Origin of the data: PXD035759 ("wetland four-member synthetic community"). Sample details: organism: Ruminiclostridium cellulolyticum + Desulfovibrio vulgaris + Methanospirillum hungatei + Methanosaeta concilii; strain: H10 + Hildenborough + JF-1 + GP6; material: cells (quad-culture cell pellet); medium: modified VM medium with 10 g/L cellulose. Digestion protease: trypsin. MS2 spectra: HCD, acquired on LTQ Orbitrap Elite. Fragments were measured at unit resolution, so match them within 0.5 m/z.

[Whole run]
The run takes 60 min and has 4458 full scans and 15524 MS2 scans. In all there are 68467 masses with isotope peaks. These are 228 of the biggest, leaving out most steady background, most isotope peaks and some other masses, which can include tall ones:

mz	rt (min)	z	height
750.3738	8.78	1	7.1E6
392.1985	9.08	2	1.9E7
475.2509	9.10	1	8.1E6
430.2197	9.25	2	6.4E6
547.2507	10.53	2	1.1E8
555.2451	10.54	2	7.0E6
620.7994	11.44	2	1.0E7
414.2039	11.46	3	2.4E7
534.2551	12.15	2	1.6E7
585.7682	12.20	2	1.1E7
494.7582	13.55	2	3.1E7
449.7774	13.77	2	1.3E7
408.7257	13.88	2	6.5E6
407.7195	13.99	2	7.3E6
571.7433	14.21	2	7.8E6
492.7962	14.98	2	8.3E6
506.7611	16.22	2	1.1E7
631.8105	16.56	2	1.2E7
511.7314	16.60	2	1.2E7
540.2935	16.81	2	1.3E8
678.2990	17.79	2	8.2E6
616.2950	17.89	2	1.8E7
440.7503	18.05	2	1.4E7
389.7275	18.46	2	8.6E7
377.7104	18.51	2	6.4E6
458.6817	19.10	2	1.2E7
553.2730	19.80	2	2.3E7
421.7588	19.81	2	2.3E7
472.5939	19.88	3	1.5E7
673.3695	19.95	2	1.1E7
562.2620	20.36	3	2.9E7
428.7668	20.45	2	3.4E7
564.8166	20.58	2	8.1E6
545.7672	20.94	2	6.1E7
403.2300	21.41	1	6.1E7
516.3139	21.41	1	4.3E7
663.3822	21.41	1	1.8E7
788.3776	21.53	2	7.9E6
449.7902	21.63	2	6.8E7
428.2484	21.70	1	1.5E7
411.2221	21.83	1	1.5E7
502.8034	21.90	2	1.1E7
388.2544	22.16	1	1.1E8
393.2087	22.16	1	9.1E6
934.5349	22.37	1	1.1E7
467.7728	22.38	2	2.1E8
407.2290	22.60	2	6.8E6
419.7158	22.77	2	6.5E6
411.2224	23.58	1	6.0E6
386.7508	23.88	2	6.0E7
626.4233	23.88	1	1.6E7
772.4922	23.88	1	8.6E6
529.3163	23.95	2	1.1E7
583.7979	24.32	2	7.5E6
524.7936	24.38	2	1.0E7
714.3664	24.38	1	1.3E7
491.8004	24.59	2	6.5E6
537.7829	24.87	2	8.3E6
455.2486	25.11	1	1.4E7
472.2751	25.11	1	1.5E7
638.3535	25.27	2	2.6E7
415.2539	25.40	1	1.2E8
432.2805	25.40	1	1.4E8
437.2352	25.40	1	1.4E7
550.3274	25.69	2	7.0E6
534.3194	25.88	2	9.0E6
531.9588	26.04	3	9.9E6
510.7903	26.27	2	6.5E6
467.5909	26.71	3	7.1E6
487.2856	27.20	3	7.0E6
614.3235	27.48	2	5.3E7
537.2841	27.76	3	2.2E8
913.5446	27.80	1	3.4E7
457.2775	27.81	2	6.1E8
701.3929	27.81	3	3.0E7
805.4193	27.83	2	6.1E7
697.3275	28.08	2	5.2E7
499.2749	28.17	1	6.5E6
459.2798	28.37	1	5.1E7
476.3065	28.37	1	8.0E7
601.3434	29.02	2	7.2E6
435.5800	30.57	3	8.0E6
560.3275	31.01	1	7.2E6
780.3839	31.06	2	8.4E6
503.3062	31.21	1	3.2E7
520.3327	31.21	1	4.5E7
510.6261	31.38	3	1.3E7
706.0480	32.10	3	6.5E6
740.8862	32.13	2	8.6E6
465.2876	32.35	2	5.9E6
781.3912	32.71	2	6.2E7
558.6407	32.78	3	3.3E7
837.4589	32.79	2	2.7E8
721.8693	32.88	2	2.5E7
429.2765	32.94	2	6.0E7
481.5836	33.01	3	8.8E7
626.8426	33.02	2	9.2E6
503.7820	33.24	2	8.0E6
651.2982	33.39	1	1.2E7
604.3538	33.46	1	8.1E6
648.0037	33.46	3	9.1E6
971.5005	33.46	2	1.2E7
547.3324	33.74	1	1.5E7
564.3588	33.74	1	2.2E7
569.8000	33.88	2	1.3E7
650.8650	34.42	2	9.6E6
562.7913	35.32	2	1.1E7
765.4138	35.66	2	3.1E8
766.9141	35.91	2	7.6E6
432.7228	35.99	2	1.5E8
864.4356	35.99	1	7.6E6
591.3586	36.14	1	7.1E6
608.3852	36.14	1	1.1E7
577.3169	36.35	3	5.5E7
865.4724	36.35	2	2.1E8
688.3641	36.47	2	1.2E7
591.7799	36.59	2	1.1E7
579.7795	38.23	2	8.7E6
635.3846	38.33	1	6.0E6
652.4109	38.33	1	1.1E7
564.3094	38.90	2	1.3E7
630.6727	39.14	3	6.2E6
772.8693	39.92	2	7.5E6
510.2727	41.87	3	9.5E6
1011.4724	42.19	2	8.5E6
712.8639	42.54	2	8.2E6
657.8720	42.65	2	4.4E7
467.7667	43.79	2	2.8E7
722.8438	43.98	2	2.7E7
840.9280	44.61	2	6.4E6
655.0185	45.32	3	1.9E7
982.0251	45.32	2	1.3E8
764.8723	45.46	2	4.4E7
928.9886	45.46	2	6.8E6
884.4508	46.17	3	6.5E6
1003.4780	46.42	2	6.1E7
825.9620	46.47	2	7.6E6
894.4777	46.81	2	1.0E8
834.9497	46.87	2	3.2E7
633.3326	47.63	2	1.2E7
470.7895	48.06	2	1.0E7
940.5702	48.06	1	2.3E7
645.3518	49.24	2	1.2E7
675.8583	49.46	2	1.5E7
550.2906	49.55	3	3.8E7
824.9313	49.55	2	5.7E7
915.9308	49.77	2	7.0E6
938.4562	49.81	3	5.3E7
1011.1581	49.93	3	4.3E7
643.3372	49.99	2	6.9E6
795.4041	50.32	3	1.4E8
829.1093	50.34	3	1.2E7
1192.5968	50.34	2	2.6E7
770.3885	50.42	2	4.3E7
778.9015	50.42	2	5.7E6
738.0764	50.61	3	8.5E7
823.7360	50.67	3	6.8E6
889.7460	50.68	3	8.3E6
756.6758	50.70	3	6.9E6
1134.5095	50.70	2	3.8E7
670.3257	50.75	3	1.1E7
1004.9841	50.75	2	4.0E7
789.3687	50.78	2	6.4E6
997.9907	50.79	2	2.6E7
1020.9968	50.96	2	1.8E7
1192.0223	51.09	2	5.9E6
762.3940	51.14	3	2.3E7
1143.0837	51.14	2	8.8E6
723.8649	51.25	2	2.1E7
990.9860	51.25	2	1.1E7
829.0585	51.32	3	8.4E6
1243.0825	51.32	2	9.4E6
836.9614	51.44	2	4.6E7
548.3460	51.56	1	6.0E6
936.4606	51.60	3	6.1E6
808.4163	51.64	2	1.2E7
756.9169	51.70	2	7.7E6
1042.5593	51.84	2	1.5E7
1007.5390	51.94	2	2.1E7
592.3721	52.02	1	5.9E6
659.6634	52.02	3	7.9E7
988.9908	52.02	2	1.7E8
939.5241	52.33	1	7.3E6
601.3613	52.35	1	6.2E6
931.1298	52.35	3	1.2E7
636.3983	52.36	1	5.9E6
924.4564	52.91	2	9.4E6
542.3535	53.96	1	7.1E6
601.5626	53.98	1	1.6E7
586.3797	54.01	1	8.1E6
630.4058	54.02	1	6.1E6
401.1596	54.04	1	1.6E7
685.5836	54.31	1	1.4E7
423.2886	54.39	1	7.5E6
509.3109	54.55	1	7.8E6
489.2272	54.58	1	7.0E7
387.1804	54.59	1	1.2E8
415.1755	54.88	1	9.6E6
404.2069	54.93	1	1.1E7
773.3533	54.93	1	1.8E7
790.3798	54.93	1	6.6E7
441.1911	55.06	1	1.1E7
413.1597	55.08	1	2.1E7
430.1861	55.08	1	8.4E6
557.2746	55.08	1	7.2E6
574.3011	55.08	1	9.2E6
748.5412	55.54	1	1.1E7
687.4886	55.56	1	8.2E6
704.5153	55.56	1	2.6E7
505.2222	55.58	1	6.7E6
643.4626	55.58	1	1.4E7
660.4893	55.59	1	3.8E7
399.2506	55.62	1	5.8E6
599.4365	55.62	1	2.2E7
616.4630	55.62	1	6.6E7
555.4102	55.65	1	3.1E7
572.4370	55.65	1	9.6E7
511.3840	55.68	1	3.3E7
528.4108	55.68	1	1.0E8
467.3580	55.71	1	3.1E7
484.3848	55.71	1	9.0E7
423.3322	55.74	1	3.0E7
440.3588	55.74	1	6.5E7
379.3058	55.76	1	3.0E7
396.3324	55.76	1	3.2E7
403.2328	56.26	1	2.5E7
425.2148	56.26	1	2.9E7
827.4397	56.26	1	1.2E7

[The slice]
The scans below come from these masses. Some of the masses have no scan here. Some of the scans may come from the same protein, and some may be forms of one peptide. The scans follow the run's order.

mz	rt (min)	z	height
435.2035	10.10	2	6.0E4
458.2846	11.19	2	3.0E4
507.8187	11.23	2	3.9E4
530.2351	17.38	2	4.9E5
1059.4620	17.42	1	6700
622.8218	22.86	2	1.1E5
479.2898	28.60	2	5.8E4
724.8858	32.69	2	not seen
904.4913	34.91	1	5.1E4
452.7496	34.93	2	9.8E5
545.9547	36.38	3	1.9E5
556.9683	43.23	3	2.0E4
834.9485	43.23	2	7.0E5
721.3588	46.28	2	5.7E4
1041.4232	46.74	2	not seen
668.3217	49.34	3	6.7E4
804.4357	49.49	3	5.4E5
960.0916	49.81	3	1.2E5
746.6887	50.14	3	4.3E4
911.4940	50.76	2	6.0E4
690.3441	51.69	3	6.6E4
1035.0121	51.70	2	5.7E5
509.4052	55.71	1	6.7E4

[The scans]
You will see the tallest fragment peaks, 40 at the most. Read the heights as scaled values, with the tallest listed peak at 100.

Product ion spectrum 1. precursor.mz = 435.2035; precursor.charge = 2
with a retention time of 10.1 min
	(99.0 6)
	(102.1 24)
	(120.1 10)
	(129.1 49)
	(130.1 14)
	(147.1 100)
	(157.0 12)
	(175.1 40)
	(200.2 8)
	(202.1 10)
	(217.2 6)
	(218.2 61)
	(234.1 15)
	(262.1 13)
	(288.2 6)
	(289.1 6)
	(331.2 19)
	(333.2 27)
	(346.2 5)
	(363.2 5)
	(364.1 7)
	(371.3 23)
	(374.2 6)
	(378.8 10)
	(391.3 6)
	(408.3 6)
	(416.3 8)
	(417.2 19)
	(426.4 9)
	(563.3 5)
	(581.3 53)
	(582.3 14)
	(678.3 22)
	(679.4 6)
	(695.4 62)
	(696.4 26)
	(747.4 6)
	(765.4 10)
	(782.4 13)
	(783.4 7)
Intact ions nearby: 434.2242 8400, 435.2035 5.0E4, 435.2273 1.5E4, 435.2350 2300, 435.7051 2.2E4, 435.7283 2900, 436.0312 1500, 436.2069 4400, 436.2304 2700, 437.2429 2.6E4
Peak assignments: 120.1 (imm F) | 129.1 (y1-18) | 147.1 (a2 or y1) | 157.0 (b2-18) | 175.1 (b2) | 200.2 (y2-18) | 218.2 (y2) | 289.1 (b3) | 333.2 (y3) | 408.3 (a4) | 416.3 (y4-18) | 417.2 (y4-17) | 426.4 (parent-18(2+)) | 563.3 (y5-18) | 581.3 (y5) | 582.3 (y5+i) | 678.3 (y6-17) | 679.4 (y6-17+i) | 695.4 (y6) | 696.4 (y6+i) | 765.4 (y7-17) | 782.4 (y7) | 783.4 (y7+i)
Possible identities:
1. SSNFTDAK, 99%
Source protein: TPR repeat-containing protein (Ccel_0010, B8I3S1)

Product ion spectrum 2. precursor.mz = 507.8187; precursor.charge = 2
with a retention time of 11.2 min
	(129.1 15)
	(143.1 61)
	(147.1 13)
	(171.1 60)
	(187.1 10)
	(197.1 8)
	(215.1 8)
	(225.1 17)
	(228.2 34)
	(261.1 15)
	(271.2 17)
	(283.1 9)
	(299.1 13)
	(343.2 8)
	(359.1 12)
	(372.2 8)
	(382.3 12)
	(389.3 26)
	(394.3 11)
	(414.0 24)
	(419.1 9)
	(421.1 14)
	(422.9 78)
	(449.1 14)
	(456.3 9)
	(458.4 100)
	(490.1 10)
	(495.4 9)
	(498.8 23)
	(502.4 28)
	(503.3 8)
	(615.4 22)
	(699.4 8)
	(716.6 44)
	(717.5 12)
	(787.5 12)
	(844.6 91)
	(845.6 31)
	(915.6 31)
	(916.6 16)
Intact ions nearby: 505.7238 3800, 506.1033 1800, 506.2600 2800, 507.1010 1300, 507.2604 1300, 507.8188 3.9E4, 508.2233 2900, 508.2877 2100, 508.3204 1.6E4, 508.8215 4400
Peak assignments: 129.1 (y1-18) | 143.1 (a2) | 147.1 (y1) | 171.1 (b2) | 228.2 (b3) | 261.1 (y2) | 271.2 (a4) | 299.1 (b4) | 382.3 (b5-18) | 389.3 (y3) | 394.3 (y7(2+)) | 422.9 (y8(2+)) | 458.4 (y9(2+)) | 495.4 (b6-18) | 498.8 (parent-18(2+)) | 502.4 (y4) | 503.3 (y4+i) | 615.4 (y5) | 699.4 (y6-17) | 716.6 (y6) | 717.5 (y6+i) | 787.5 (y7) | 844.6 (y8) | 845.6 (y8+i) | 915.6 (y9) | 916.6 (y9+i)
Possible identities:
1. VAGATIIKNK, 99%
Source protein: L-lactate dehydrogenase (ldh, B8I4H1)

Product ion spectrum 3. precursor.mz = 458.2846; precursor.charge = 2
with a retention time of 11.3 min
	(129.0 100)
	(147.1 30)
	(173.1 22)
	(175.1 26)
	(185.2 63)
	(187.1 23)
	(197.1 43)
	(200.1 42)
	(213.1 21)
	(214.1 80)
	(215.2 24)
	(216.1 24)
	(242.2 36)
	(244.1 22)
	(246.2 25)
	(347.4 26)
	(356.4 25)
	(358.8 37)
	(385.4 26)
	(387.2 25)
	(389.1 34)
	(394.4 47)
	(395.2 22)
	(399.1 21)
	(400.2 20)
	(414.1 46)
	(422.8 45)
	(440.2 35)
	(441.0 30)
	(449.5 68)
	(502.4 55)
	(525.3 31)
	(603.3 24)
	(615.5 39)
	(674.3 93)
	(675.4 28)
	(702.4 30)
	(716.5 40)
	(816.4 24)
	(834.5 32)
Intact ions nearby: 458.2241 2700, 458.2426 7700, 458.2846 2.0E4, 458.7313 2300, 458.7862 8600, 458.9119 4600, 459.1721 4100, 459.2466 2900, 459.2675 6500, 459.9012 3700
Relative to scan 2, this peptide measures about 99.07 Da lighter. Shared peaks include that scan's y1, y4, y5, y6, y7(2+) and y8(2+). Moved by the same mass: scan 2's b3 to 129.0 (b2 here), b4 to 200.1 (b3 here).
Peak assignments: 129.0 (b2) | 147.1 (y1) | 200.1 (b3) | 244.1 (y2-17) | 358.8 (y6(2+)) | 385.4 (b8(2+) or y7-18(2+)) | 394.4 (y7(2+)) | 422.8 (y8(2+)) | 449.5 (parent-18(2+)) | 502.4 (y4) | 615.5 (y5) | 716.5 (y6)
Possible identities:
1. AGATIIKNK, 99%
Source protein: L-lactate dehydrogenase (ldh, B8I4H1)

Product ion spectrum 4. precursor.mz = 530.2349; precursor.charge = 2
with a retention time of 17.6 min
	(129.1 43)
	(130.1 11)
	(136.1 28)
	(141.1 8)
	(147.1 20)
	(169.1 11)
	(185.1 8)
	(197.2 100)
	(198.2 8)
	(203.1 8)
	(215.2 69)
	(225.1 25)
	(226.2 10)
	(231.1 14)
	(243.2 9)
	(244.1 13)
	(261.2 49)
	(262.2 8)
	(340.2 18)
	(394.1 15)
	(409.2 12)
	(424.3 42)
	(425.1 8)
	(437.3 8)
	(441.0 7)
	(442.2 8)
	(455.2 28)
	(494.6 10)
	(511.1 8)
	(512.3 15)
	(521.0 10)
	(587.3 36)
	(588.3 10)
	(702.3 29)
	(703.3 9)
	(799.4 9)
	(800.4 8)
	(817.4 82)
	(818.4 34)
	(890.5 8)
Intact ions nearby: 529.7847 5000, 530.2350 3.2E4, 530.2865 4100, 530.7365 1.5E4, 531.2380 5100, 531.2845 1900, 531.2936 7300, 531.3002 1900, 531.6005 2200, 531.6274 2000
Peak assignments: 129.1 (y1-18) | 136.1 (imm Y) | 147.1 (y1) | 215.2 (a2) | 225.1 (b2-18) | 243.2 (b2) | 244.1 (y2-17) | 261.2 (y2) | 340.2 (b3-18) | 409.2 (y6(2+)) | 424.3 (y3) | 425.1 (y3+i) | 455.2 (b4-18) | 587.3 (y4) | 588.3 (y4+i) | 702.3 (y5) | 703.3 (y5+i) | 799.4 (b6) | 817.4 (y6) | 818.4 (y6+i)
Possible identities:
1. EIDDYYNK, 99%
Source protein: Uncharacterized protein (Ccel_1637, B8I2J5)

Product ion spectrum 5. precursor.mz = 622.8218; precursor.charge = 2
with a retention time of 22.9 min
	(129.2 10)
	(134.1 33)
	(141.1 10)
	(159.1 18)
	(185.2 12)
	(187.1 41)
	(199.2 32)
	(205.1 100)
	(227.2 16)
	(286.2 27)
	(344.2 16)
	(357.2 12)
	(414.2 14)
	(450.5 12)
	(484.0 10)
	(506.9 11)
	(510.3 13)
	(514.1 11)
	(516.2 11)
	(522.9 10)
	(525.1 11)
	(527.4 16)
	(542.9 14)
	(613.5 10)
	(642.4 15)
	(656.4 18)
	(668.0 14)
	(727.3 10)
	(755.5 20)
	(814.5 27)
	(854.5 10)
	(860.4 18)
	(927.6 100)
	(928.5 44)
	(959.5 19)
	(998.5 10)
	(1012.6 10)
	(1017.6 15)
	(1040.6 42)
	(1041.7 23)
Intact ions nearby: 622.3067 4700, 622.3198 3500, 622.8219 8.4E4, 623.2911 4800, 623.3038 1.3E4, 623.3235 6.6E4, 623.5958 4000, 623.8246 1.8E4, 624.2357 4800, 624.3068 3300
Peak assignments: 134.1 (y1) | 159.1 (a2) | 187.1 (b2) | 205.1 (y2) | 286.2 (b3) | 357.2 (a4 or y7-18(2+)) | 514.1 (b5) | 642.4 (b6) | 814.5 (b8) | 860.4 (y8) | 927.6 (b9) | 928.5 (b9+i) | 959.5 (y9) | 1012.6 (a10) | 1040.6 (b10) | 1041.7 (b10+i)
Possible identities:
1. GEVVEKGDIIAD, 99%
Source protein: DNA-directed RNA polymerase subunit beta (rpoB, B8I5N2)

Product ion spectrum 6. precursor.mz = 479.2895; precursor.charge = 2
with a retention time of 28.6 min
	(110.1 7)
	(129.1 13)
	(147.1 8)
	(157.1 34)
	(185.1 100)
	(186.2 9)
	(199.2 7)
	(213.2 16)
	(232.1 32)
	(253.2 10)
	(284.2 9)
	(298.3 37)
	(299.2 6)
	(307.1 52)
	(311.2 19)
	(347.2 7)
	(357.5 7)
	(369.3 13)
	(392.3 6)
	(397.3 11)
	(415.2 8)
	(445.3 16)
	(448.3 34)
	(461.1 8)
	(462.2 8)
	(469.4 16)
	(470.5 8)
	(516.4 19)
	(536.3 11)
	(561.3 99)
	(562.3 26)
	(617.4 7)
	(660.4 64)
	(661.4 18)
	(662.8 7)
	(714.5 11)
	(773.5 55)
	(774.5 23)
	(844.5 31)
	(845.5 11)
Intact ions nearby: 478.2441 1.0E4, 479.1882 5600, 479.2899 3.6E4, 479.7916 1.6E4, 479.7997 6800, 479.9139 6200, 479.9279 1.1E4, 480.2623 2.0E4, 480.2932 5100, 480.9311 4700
Peak assignments: 157.1 (a2) | 185.1 (b2) | 232.1 (y2) | 298.3 (b3) | 660.4 (y6) | 661.4 (y6+i) | 773.5 (y7) | 774.5 (y7+i) | 844.5 (y8) | 845.5 (y8+i)
Possible identities:
1. LALDTLVGR, 65%
2. other, 35%
Source protein: Methyl-accepting chemotaxis protein (DVU_0668, Q72EB0, Nitratidesulfovibrio vulgaris), if the peptide is right

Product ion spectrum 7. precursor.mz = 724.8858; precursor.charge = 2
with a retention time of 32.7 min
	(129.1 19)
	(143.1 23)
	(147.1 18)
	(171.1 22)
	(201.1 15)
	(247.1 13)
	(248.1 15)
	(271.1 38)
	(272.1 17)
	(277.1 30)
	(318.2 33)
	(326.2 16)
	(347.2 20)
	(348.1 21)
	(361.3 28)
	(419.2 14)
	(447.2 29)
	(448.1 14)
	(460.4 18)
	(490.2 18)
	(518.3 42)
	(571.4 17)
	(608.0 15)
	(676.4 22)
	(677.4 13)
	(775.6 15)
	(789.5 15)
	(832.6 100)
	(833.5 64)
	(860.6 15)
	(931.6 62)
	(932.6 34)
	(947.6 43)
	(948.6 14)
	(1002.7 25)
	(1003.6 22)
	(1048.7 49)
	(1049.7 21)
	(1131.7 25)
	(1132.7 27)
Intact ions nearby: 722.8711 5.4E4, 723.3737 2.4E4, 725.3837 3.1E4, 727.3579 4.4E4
Peak assignments: 129.1 (y1-18) | 143.1 (a2) | 147.1 (y1) | 171.1 (b2) | 248.1 (y2) | 318.2 (b3) | 361.3 (y3) | 419.2 (a4) | 447.2 (b4) | 460.4 (y4) | 490.2 (a5) | 518.3 (b5) | 676.4 (y6) | 775.6 (y7) | 832.6 (y8) | 833.5 (y8+i) | 931.6 (y9) | 932.6 (y9+i) | 1002.7 (y10) | 1131.7 (y11)
Possible identities:
1. AVM[Oxidation]EAVGVTDVLTK, 99%
Source protein: Small ribosomal subunit protein uS5 (rpsE, Q72CG3, Nitratidesulfovibrio vulgaris)

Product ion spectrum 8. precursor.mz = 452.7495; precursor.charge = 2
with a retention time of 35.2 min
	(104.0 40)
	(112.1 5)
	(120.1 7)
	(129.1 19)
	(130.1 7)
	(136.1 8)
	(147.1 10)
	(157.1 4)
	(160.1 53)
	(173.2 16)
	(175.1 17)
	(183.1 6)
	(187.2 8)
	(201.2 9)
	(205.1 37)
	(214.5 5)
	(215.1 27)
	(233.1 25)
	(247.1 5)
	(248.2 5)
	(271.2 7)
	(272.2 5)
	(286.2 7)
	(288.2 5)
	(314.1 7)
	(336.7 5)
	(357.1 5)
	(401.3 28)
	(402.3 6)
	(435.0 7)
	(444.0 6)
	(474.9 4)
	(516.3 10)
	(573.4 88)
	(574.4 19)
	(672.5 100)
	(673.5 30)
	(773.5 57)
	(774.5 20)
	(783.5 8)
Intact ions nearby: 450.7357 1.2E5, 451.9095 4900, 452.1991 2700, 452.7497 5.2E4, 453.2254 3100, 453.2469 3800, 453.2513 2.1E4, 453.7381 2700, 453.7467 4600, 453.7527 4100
Peak assignments: 157.1 (y1-18) | 175.1 (y1) | 205.1 (a2) | 215.1 (b2-18) | 233.1 (b2) | 271.2 (y2-17) | 288.2 (y2) | 314.1 (b3-18) | 336.7 (y6(2+)) | 401.3 (y3) | 402.3 (y3+i) | 516.3 (y4) | 573.4 (y5) | 574.4 (y5+i) | 672.5 (y6) | 673.5 (y6+i) | 773.5 (y7) | 774.5 (y7+i)
Possible identities:
1. MTVGDILR, 99%
Source protein: Transcriptional regulator, BadM/Rrf2 family (Ccel_1933, B8I3D8)

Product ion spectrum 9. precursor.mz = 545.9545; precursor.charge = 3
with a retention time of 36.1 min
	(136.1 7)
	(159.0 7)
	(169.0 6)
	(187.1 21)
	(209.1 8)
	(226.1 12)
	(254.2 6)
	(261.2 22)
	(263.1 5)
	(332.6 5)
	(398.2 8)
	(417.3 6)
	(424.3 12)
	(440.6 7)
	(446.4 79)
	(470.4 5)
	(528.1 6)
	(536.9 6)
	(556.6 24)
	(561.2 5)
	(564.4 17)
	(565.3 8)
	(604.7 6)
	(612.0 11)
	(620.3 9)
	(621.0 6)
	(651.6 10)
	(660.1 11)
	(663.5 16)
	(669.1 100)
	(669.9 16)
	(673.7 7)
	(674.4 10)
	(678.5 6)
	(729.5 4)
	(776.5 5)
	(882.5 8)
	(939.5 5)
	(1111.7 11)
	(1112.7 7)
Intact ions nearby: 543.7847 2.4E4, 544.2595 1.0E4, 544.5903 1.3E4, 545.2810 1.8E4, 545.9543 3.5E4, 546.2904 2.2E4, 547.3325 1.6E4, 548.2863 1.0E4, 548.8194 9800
Peak assignments: 136.1 (imm Y) | 159.0 (a2) | 169.0 (b2-18) | 187.1 (b2) | 209.1 (y3(2+)) | 332.6 (y5(2+)) | 417.3 (y3) | 446.4 (y11(3+)) | 470.4 (y7(2+)) | 536.9 (b10(2+)) | 556.6 (y9(2+)) | 564.4 (y4) | 565.3 (y4+i) | 620.3 (y10(2+)) | 660.1 (y11-18(2+)) | 663.5 (y5) | 669.1 (y11(2+)) | 776.5 (y6) | 939.5 (y7) | 1111.7 (y9) | 1112.7 (y9+i)
Possible identities:
1. EGLPQGDYLVFNRK, 99%
Source protein: D-alanine--D-alanine ligase (ddl, B8I590)

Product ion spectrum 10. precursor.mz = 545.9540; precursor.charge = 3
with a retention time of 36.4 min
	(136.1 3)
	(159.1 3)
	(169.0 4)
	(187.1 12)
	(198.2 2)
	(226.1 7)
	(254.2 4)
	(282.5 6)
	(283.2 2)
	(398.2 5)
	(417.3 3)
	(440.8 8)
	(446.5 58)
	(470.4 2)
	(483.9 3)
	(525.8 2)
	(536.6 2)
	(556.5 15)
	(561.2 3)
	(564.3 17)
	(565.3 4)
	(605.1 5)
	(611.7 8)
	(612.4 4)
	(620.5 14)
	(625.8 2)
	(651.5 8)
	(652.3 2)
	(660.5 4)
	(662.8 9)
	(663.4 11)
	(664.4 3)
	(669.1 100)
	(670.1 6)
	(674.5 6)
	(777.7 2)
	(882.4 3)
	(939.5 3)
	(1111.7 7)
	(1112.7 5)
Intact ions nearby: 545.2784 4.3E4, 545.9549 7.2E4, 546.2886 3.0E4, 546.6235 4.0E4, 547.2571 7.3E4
Same precursor as scan 9 and at about the same time. Shared peaks include scan 9's y5, y7, y7(2+), y9, y9(2+), y10(2+), y11(2+) and y11(3+).
Peak assignments: 136.1 (imm Y) | 159.1 (a2) | 169.0 (b2-18) | 187.1 (b2) | 417.3 (y3) | 446.5 (y11(3+)) | 470.4 (y7(2+)) | 556.5 (y9(2+)) | 564.3 (y4) | 620.5 (y10(2+)) | 663.4 (y5) | 664.4 (y5+i) | 669.1 (y11(2+)) | 939.5 (y7) | 1111.7 (y9) | 1112.7 (y9+i)
Possible identities:
1. EGLPQGDYLVFNRK, 99%
Source protein: D-alanine--D-alanine ligase (ddl, B8I590)

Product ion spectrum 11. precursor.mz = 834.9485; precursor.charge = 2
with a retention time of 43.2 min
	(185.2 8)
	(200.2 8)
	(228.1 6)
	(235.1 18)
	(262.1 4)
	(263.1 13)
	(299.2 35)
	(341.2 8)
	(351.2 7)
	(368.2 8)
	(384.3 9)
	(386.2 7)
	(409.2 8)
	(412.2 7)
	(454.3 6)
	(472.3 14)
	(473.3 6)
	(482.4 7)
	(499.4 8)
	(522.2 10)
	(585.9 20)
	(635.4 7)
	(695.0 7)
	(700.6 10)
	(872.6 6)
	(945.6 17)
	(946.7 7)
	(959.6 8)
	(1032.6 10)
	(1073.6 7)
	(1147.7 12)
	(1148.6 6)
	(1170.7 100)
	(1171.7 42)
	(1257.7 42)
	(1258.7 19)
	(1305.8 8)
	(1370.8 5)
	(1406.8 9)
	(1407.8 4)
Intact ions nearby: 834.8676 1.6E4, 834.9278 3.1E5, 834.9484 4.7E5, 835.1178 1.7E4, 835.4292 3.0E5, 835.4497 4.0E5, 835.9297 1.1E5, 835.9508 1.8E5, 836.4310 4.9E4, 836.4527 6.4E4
Peak assignments: 185.2 (b2) | 299.2 (b3) | 384.3 (a4) | 412.2 (b4) | 454.3 (y4-18) | 472.3 (y4) | 473.3 (y4+i) | 482.4 (b5-17) | 499.4 (b5) | 585.9 (y11(2+)) | 700.6 (y6) | 872.6 (y8) | 959.6 (y9) | 1073.6 (y10) | 1170.7 (y11) | 1171.7 (y11+i) | 1257.7 (y12) | 1258.7 (y12+i) | 1370.8 (y13)
Possible identities:
1. LANLSPNSGDLDLALR, 99%
Source protein: DUF4397 domain-containing protein (Ccel_2573, B8I6Q9)

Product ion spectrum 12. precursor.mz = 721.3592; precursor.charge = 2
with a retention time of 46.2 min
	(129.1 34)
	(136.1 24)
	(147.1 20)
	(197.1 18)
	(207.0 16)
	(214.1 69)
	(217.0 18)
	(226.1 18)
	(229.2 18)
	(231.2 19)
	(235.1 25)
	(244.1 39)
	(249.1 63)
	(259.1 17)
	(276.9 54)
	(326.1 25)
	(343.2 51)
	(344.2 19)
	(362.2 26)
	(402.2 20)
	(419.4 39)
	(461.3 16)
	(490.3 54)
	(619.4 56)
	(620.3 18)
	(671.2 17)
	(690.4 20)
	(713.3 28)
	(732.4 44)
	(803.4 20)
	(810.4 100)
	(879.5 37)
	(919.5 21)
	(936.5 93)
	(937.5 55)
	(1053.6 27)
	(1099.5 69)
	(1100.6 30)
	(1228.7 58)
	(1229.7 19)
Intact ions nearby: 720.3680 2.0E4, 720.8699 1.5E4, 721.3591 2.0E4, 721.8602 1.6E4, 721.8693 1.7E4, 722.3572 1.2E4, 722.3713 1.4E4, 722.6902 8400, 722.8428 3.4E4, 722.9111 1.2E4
Peak assignments: 136.1 (imm Y) | 197.1 (b2-17) | 214.1 (b2) | 326.1 (b3-17) | 343.2 (b3) | 402.2 (y3-17) | 419.4 (y3) | 490.3 (y4) | 619.4 (y5) | 620.3 (y5+i) | 732.4 (y6) | 879.5 (y7) | 919.5 (y8-17) | 936.5 (y8) | 937.5 (y8+i) | 1099.5 (y9) | 1100.6 (y9+i) | 1228.7 (y10) | 1229.7 (y10+i)
Possible identities:
1. VNEYGFIEAPFR, 99%
Source protein: DNA-directed RNA polymerase subunit beta (rpoB, B8I5N2)

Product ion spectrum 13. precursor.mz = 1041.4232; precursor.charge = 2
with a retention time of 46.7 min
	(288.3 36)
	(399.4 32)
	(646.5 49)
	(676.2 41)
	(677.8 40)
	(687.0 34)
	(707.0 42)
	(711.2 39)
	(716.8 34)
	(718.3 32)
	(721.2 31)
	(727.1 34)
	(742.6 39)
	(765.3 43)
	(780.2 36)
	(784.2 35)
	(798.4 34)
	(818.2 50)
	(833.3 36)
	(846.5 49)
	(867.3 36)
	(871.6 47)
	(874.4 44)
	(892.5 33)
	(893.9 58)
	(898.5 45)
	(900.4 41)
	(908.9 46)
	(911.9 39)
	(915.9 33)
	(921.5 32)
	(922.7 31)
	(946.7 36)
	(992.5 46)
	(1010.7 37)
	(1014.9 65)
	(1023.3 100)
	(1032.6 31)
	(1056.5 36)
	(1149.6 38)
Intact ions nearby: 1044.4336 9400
Peak assignments: no assignments
Possible identities: none found

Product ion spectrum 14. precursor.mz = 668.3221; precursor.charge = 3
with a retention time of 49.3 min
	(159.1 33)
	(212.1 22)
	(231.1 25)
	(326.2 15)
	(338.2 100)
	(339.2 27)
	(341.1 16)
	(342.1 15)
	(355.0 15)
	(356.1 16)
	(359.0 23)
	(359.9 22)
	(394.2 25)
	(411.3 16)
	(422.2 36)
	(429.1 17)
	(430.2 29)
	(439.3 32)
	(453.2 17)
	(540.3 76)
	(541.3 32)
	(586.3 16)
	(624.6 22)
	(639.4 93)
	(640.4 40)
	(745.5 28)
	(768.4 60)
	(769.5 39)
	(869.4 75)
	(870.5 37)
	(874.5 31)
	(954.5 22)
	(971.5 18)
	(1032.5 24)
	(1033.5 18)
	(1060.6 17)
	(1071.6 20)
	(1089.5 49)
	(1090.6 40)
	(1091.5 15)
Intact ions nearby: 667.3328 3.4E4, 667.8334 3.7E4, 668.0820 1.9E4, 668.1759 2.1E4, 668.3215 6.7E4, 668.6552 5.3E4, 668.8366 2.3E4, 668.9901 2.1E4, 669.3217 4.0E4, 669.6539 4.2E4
Peak assignments: 212.1 (b3) | 326.2 (b4) | 338.2 (y2) | 411.3 (a5) | 422.2 (b5-17) | 439.3 (b5) | 453.2 (y3) | 540.3 (y4) | 541.3 (y4+i) | 586.3 (b6) | 639.4 (y5) | 640.4 (y5+i) | 768.4 (y6) | 769.5 (y6+i) | 869.4 (y7) | 870.5 (y7+i) | 954.5 (b10-17) | 971.5 (b10) | 1032.5 (y8) | 1033.5 (y8+i) | 1071.6 (y9-18) | 1089.5 (y9) | 1090.6 (y9+i)
Possible identities:
1. GGPNIFTNIGYTEVSDYR, 99%
Source protein: DUF4397 domain-containing protein (Ccel_2573, B8I6Q9)

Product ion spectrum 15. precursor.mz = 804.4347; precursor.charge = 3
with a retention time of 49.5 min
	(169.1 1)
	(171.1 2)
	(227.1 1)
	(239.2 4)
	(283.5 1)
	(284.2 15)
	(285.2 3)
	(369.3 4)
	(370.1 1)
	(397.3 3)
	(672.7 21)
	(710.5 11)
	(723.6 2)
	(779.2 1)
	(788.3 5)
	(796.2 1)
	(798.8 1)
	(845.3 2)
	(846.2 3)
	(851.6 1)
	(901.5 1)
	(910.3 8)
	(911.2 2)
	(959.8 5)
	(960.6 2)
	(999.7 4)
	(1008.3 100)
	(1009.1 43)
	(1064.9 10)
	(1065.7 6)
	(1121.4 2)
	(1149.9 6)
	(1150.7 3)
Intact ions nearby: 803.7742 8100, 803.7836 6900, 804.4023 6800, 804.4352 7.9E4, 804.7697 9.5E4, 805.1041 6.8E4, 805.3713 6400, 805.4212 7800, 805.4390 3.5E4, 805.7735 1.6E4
Peak assignments: 171.1 (b2) | 284.2 (b3) | 369.3 (a4) | 397.3 (b4) | 672.7 (y17(3+)) | 710.5 (y18(3+)) | 788.3 (y13(2+)) | 910.3 (y15(2+)) | 959.8 (y16(2+)) | 1008.3 (y17(2+)) | 1064.9 (y18(2+)) | 1149.9 (y20(2+))
Possible identities:
1. IGILPVEDEYETLAPNRVNIR, 90%
Source protein: DUF4397 domain-containing protein (Ccel_2573, B8I6Q9)

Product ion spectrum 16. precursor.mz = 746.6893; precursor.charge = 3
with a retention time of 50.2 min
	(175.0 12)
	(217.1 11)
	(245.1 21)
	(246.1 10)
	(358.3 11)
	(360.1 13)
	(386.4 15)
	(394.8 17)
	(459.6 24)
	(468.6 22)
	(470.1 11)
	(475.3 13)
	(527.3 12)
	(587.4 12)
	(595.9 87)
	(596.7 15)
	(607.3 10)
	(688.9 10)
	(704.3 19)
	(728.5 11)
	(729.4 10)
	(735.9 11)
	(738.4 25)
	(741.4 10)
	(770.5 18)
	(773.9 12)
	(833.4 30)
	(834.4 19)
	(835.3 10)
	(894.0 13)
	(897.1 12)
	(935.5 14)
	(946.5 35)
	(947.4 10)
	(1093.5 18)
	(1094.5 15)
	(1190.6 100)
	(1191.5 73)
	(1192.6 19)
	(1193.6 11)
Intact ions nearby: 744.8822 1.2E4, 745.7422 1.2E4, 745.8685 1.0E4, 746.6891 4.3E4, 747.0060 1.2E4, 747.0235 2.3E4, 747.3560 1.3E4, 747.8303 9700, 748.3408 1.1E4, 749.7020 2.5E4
Peak assignments: 175.0 (y1) | 360.1 (y3) | 394.8 (b8(2+)) | 475.3 (y4) | 527.3 (b5-18) | 595.9 (y10(2+)) | 704.3 (y6) | 833.4 (y7) | 834.4 (y7+i) | 897.1 (y16(2+)) | 935.5 (b9) | 946.5 (y8) | 947.4 (y8+i) | 1093.5 (y9) | 1094.5 (y9+i) | 1190.6 (y10) | 1191.5 (y10+i)
Possible identities:
1. QMVSVATAM[Oxidation]IPFLENDDANR, 90%
2. QM[Oxidation]VSVATAMIPFLENDDANR, 10%
Too few site-determining ions to place the modification firmly.
Source protein: DNA-directed RNA polymerase subunit beta (rpoB, B8I5N2)

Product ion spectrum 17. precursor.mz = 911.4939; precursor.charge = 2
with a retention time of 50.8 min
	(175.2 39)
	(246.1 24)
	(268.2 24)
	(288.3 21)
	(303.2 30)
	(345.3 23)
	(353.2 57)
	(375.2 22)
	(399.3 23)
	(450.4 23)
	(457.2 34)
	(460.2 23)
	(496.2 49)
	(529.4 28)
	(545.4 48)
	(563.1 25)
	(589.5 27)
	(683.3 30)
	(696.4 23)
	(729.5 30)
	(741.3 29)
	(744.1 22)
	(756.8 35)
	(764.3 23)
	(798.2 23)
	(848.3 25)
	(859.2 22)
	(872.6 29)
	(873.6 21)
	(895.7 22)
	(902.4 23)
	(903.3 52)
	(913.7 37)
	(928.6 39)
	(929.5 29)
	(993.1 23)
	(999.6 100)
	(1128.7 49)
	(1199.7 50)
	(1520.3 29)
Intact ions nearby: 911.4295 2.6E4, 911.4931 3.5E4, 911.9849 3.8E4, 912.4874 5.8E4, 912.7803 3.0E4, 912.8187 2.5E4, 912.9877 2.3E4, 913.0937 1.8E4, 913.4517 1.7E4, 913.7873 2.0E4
Peak assignments: no assignments
Possible identities: unidentified

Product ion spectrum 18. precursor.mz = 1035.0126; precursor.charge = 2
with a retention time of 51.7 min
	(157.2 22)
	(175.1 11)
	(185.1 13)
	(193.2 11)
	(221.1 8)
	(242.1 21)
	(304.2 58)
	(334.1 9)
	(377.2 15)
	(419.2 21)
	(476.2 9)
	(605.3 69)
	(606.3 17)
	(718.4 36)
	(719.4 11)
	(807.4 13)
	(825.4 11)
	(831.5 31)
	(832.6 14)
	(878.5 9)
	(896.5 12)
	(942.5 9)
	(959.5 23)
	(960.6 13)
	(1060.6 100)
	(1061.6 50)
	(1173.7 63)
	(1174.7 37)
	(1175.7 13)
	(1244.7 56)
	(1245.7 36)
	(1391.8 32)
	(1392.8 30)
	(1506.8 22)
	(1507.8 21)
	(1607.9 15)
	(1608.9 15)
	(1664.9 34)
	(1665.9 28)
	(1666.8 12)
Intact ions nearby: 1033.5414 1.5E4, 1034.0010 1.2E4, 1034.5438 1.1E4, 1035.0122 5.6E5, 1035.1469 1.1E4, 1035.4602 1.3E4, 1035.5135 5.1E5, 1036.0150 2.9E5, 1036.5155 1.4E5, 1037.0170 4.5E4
Peak assignments: 157.2 (a2 or y1-18) | 175.1 (y1) | 185.1 (b2) | 242.1 (b3) | 304.2 (y2) | 377.2 (a4) | 419.2 (y3) | 605.3 (y5) | 606.3 (y5+i) | 718.4 (y6) | 719.4 (y6+i) | 807.4 (b8-18) | 825.4 (b8) | 831.5 (y7) | 832.6 (y7+i) | 878.5 (b9-18) | 896.5 (b9) | 942.5 (y8-17) | 959.5 (y8) | 960.6 (y8+i) | 1060.6 (y9) | 1061.6 (y9+i) | 1173.7 (y10) | 1174.7 (y10+i) | 1244.7 (y11) | 1245.7 (y11+i) | 1391.8 (y12) | 1392.8 (y12+i) | 1506.8 (y13) | 1507.8 (y13+i) | 1607.9 (y14) | 1608.9 (y14+i) | 1664.9 (y15) | 1665.9 (y15+i)
Possible identities:
1. ALGYGTDFAITQLLGEDER, 99%
Source protein: DNA-directed RNA polymerase subunit beta (rpoB, B8I5N2)

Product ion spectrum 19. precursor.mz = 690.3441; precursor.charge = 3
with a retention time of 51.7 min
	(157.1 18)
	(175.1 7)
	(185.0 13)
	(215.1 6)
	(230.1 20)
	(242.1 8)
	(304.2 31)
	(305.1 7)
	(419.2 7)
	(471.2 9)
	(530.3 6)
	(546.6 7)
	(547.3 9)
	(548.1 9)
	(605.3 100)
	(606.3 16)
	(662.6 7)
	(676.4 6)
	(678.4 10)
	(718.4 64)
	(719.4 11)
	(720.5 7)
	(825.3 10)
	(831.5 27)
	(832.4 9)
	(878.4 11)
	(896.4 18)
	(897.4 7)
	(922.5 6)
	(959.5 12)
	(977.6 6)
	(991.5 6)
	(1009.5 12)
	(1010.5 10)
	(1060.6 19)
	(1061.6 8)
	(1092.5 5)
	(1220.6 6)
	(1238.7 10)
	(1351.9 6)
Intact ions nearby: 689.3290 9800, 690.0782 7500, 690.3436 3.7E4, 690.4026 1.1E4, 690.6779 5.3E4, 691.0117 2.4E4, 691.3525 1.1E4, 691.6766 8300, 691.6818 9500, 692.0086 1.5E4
The same neutral mass as scan 18, at another charge and at about the same time. Shared peaks include that scan's y1, y2, y3, y5, y6, y7, y8 and y9.
Peak assignments: 157.1 (y1-18 or a2) | 175.1 (y1) | 185.0 (b2) | 242.1 (b3) | 304.2 (y2) | 419.2 (y3) | 530.3 (y4-18) | 605.3 (y5) | 606.3 (y5+i) | 676.4 (b13(2+)) | 678.4 (b7) | 718.4 (y6) | 719.4 (y6+i) | 825.3 (b8) | 831.5 (y7) | 832.4 (y7+i) | 878.4 (b9-18) | 896.4 (b9) | 897.4 (b9+i) | 959.5 (y8) | 991.5 (b10-18) | 1009.5 (b10) | 1010.5 (b10+i) | 1060.6 (y9) | 1061.6 (y9+i) | 1092.5 (b11-18) | 1220.6 (b12-18) | 1238.7 (b12) | 1351.9 (b13)
Possible identities:
1. ALGYGTDFAITQLLGEDER, 99%
Source protein: DNA-directed RNA polymerase subunit beta (rpoB, B8I5N2)

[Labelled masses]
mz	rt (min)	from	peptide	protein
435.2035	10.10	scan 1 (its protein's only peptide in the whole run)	SSNFTDAK	TPR repeat-containing protein (B8I3S1) (rests on one peptide)
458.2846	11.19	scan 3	AGATIIKNK	ldh
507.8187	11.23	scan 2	VAGATIIKNK	ldh
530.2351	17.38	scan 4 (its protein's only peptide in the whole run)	EIDDYYNK	Uncharacterized protein (B8I2J5) (rests on one peptide)
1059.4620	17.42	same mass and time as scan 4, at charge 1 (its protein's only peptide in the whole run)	EIDDYYNK	Uncharacterized protein (B8I2J5) (rests on one peptide)
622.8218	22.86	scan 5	GEVVEKGDIIAD	rpoB
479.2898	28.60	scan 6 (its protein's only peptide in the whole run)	LALDTLVGR (uncertain)	Methyl-accepting chemotaxis protein (Q72EB0), if the peptide is right (rests on one peptide)
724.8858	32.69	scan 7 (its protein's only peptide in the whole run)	AVM[Oxidation]EAVGVTDVLTK	rpsE (rests on one peptide)
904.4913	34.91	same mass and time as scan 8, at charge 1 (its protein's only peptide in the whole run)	MTVGDILR	Transcriptional regulator, BadM/Rrf2 family (B8I3D8) (rests on one peptide)
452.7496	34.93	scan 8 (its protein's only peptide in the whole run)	MTVGDILR	Transcriptional regulator, BadM/Rrf2 family (B8I3D8) (rests on one peptide)
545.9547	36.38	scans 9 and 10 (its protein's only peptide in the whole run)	EGLPQGDYLVFNRK	ddl (rests on one peptide)
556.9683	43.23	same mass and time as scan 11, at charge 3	LANLSPNSGDLDLALR	DUF4397 domain-containing protein (B8I6Q9)
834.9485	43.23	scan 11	LANLSPNSGDLDLALR	DUF4397 domain-containing protein (B8I6Q9)
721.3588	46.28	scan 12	VNEYGFIEAPFR	rpoB
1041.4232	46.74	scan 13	no label	-
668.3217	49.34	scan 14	GGPNIFTNIGYTEVSDYR	DUF4397 domain-containing protein (B8I6Q9)
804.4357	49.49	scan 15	IGILPVEDEYETLAPNRVNIR	DUF4397 domain-containing protein (B8I6Q9)
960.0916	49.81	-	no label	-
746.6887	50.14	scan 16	QMVSVATAM[Oxidation]IPFLENDDANR (site uncertain)	rpoB
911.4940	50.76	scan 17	no label	-
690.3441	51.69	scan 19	ALGYGTDFAITQLLGEDER	rpoB
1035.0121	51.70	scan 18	ALGYGTDFAITQLLGEDER	rpoB
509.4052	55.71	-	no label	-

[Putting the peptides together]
- Scans 2 and 3: 2 peptides of L-lactate dehydrogenase (ldh, B8I4H1). These scans cover residues 214-223 of its 310 residues.
- Scans 5, 12, 16, 18 and 19: 4 peptides of DNA-directed RNA polymerase subunit beta (rpoB, B8I5N2). These scans cover residues 197-215, 556-567, 636-655 and 744-755 of its 1246 residues.
- Scans 11, 14 and 15: 3 peptides of DUF4397 domain-containing protein (Ccel_2573, B8I6Q9). These scans cover residues 102-156 of its 217 residues.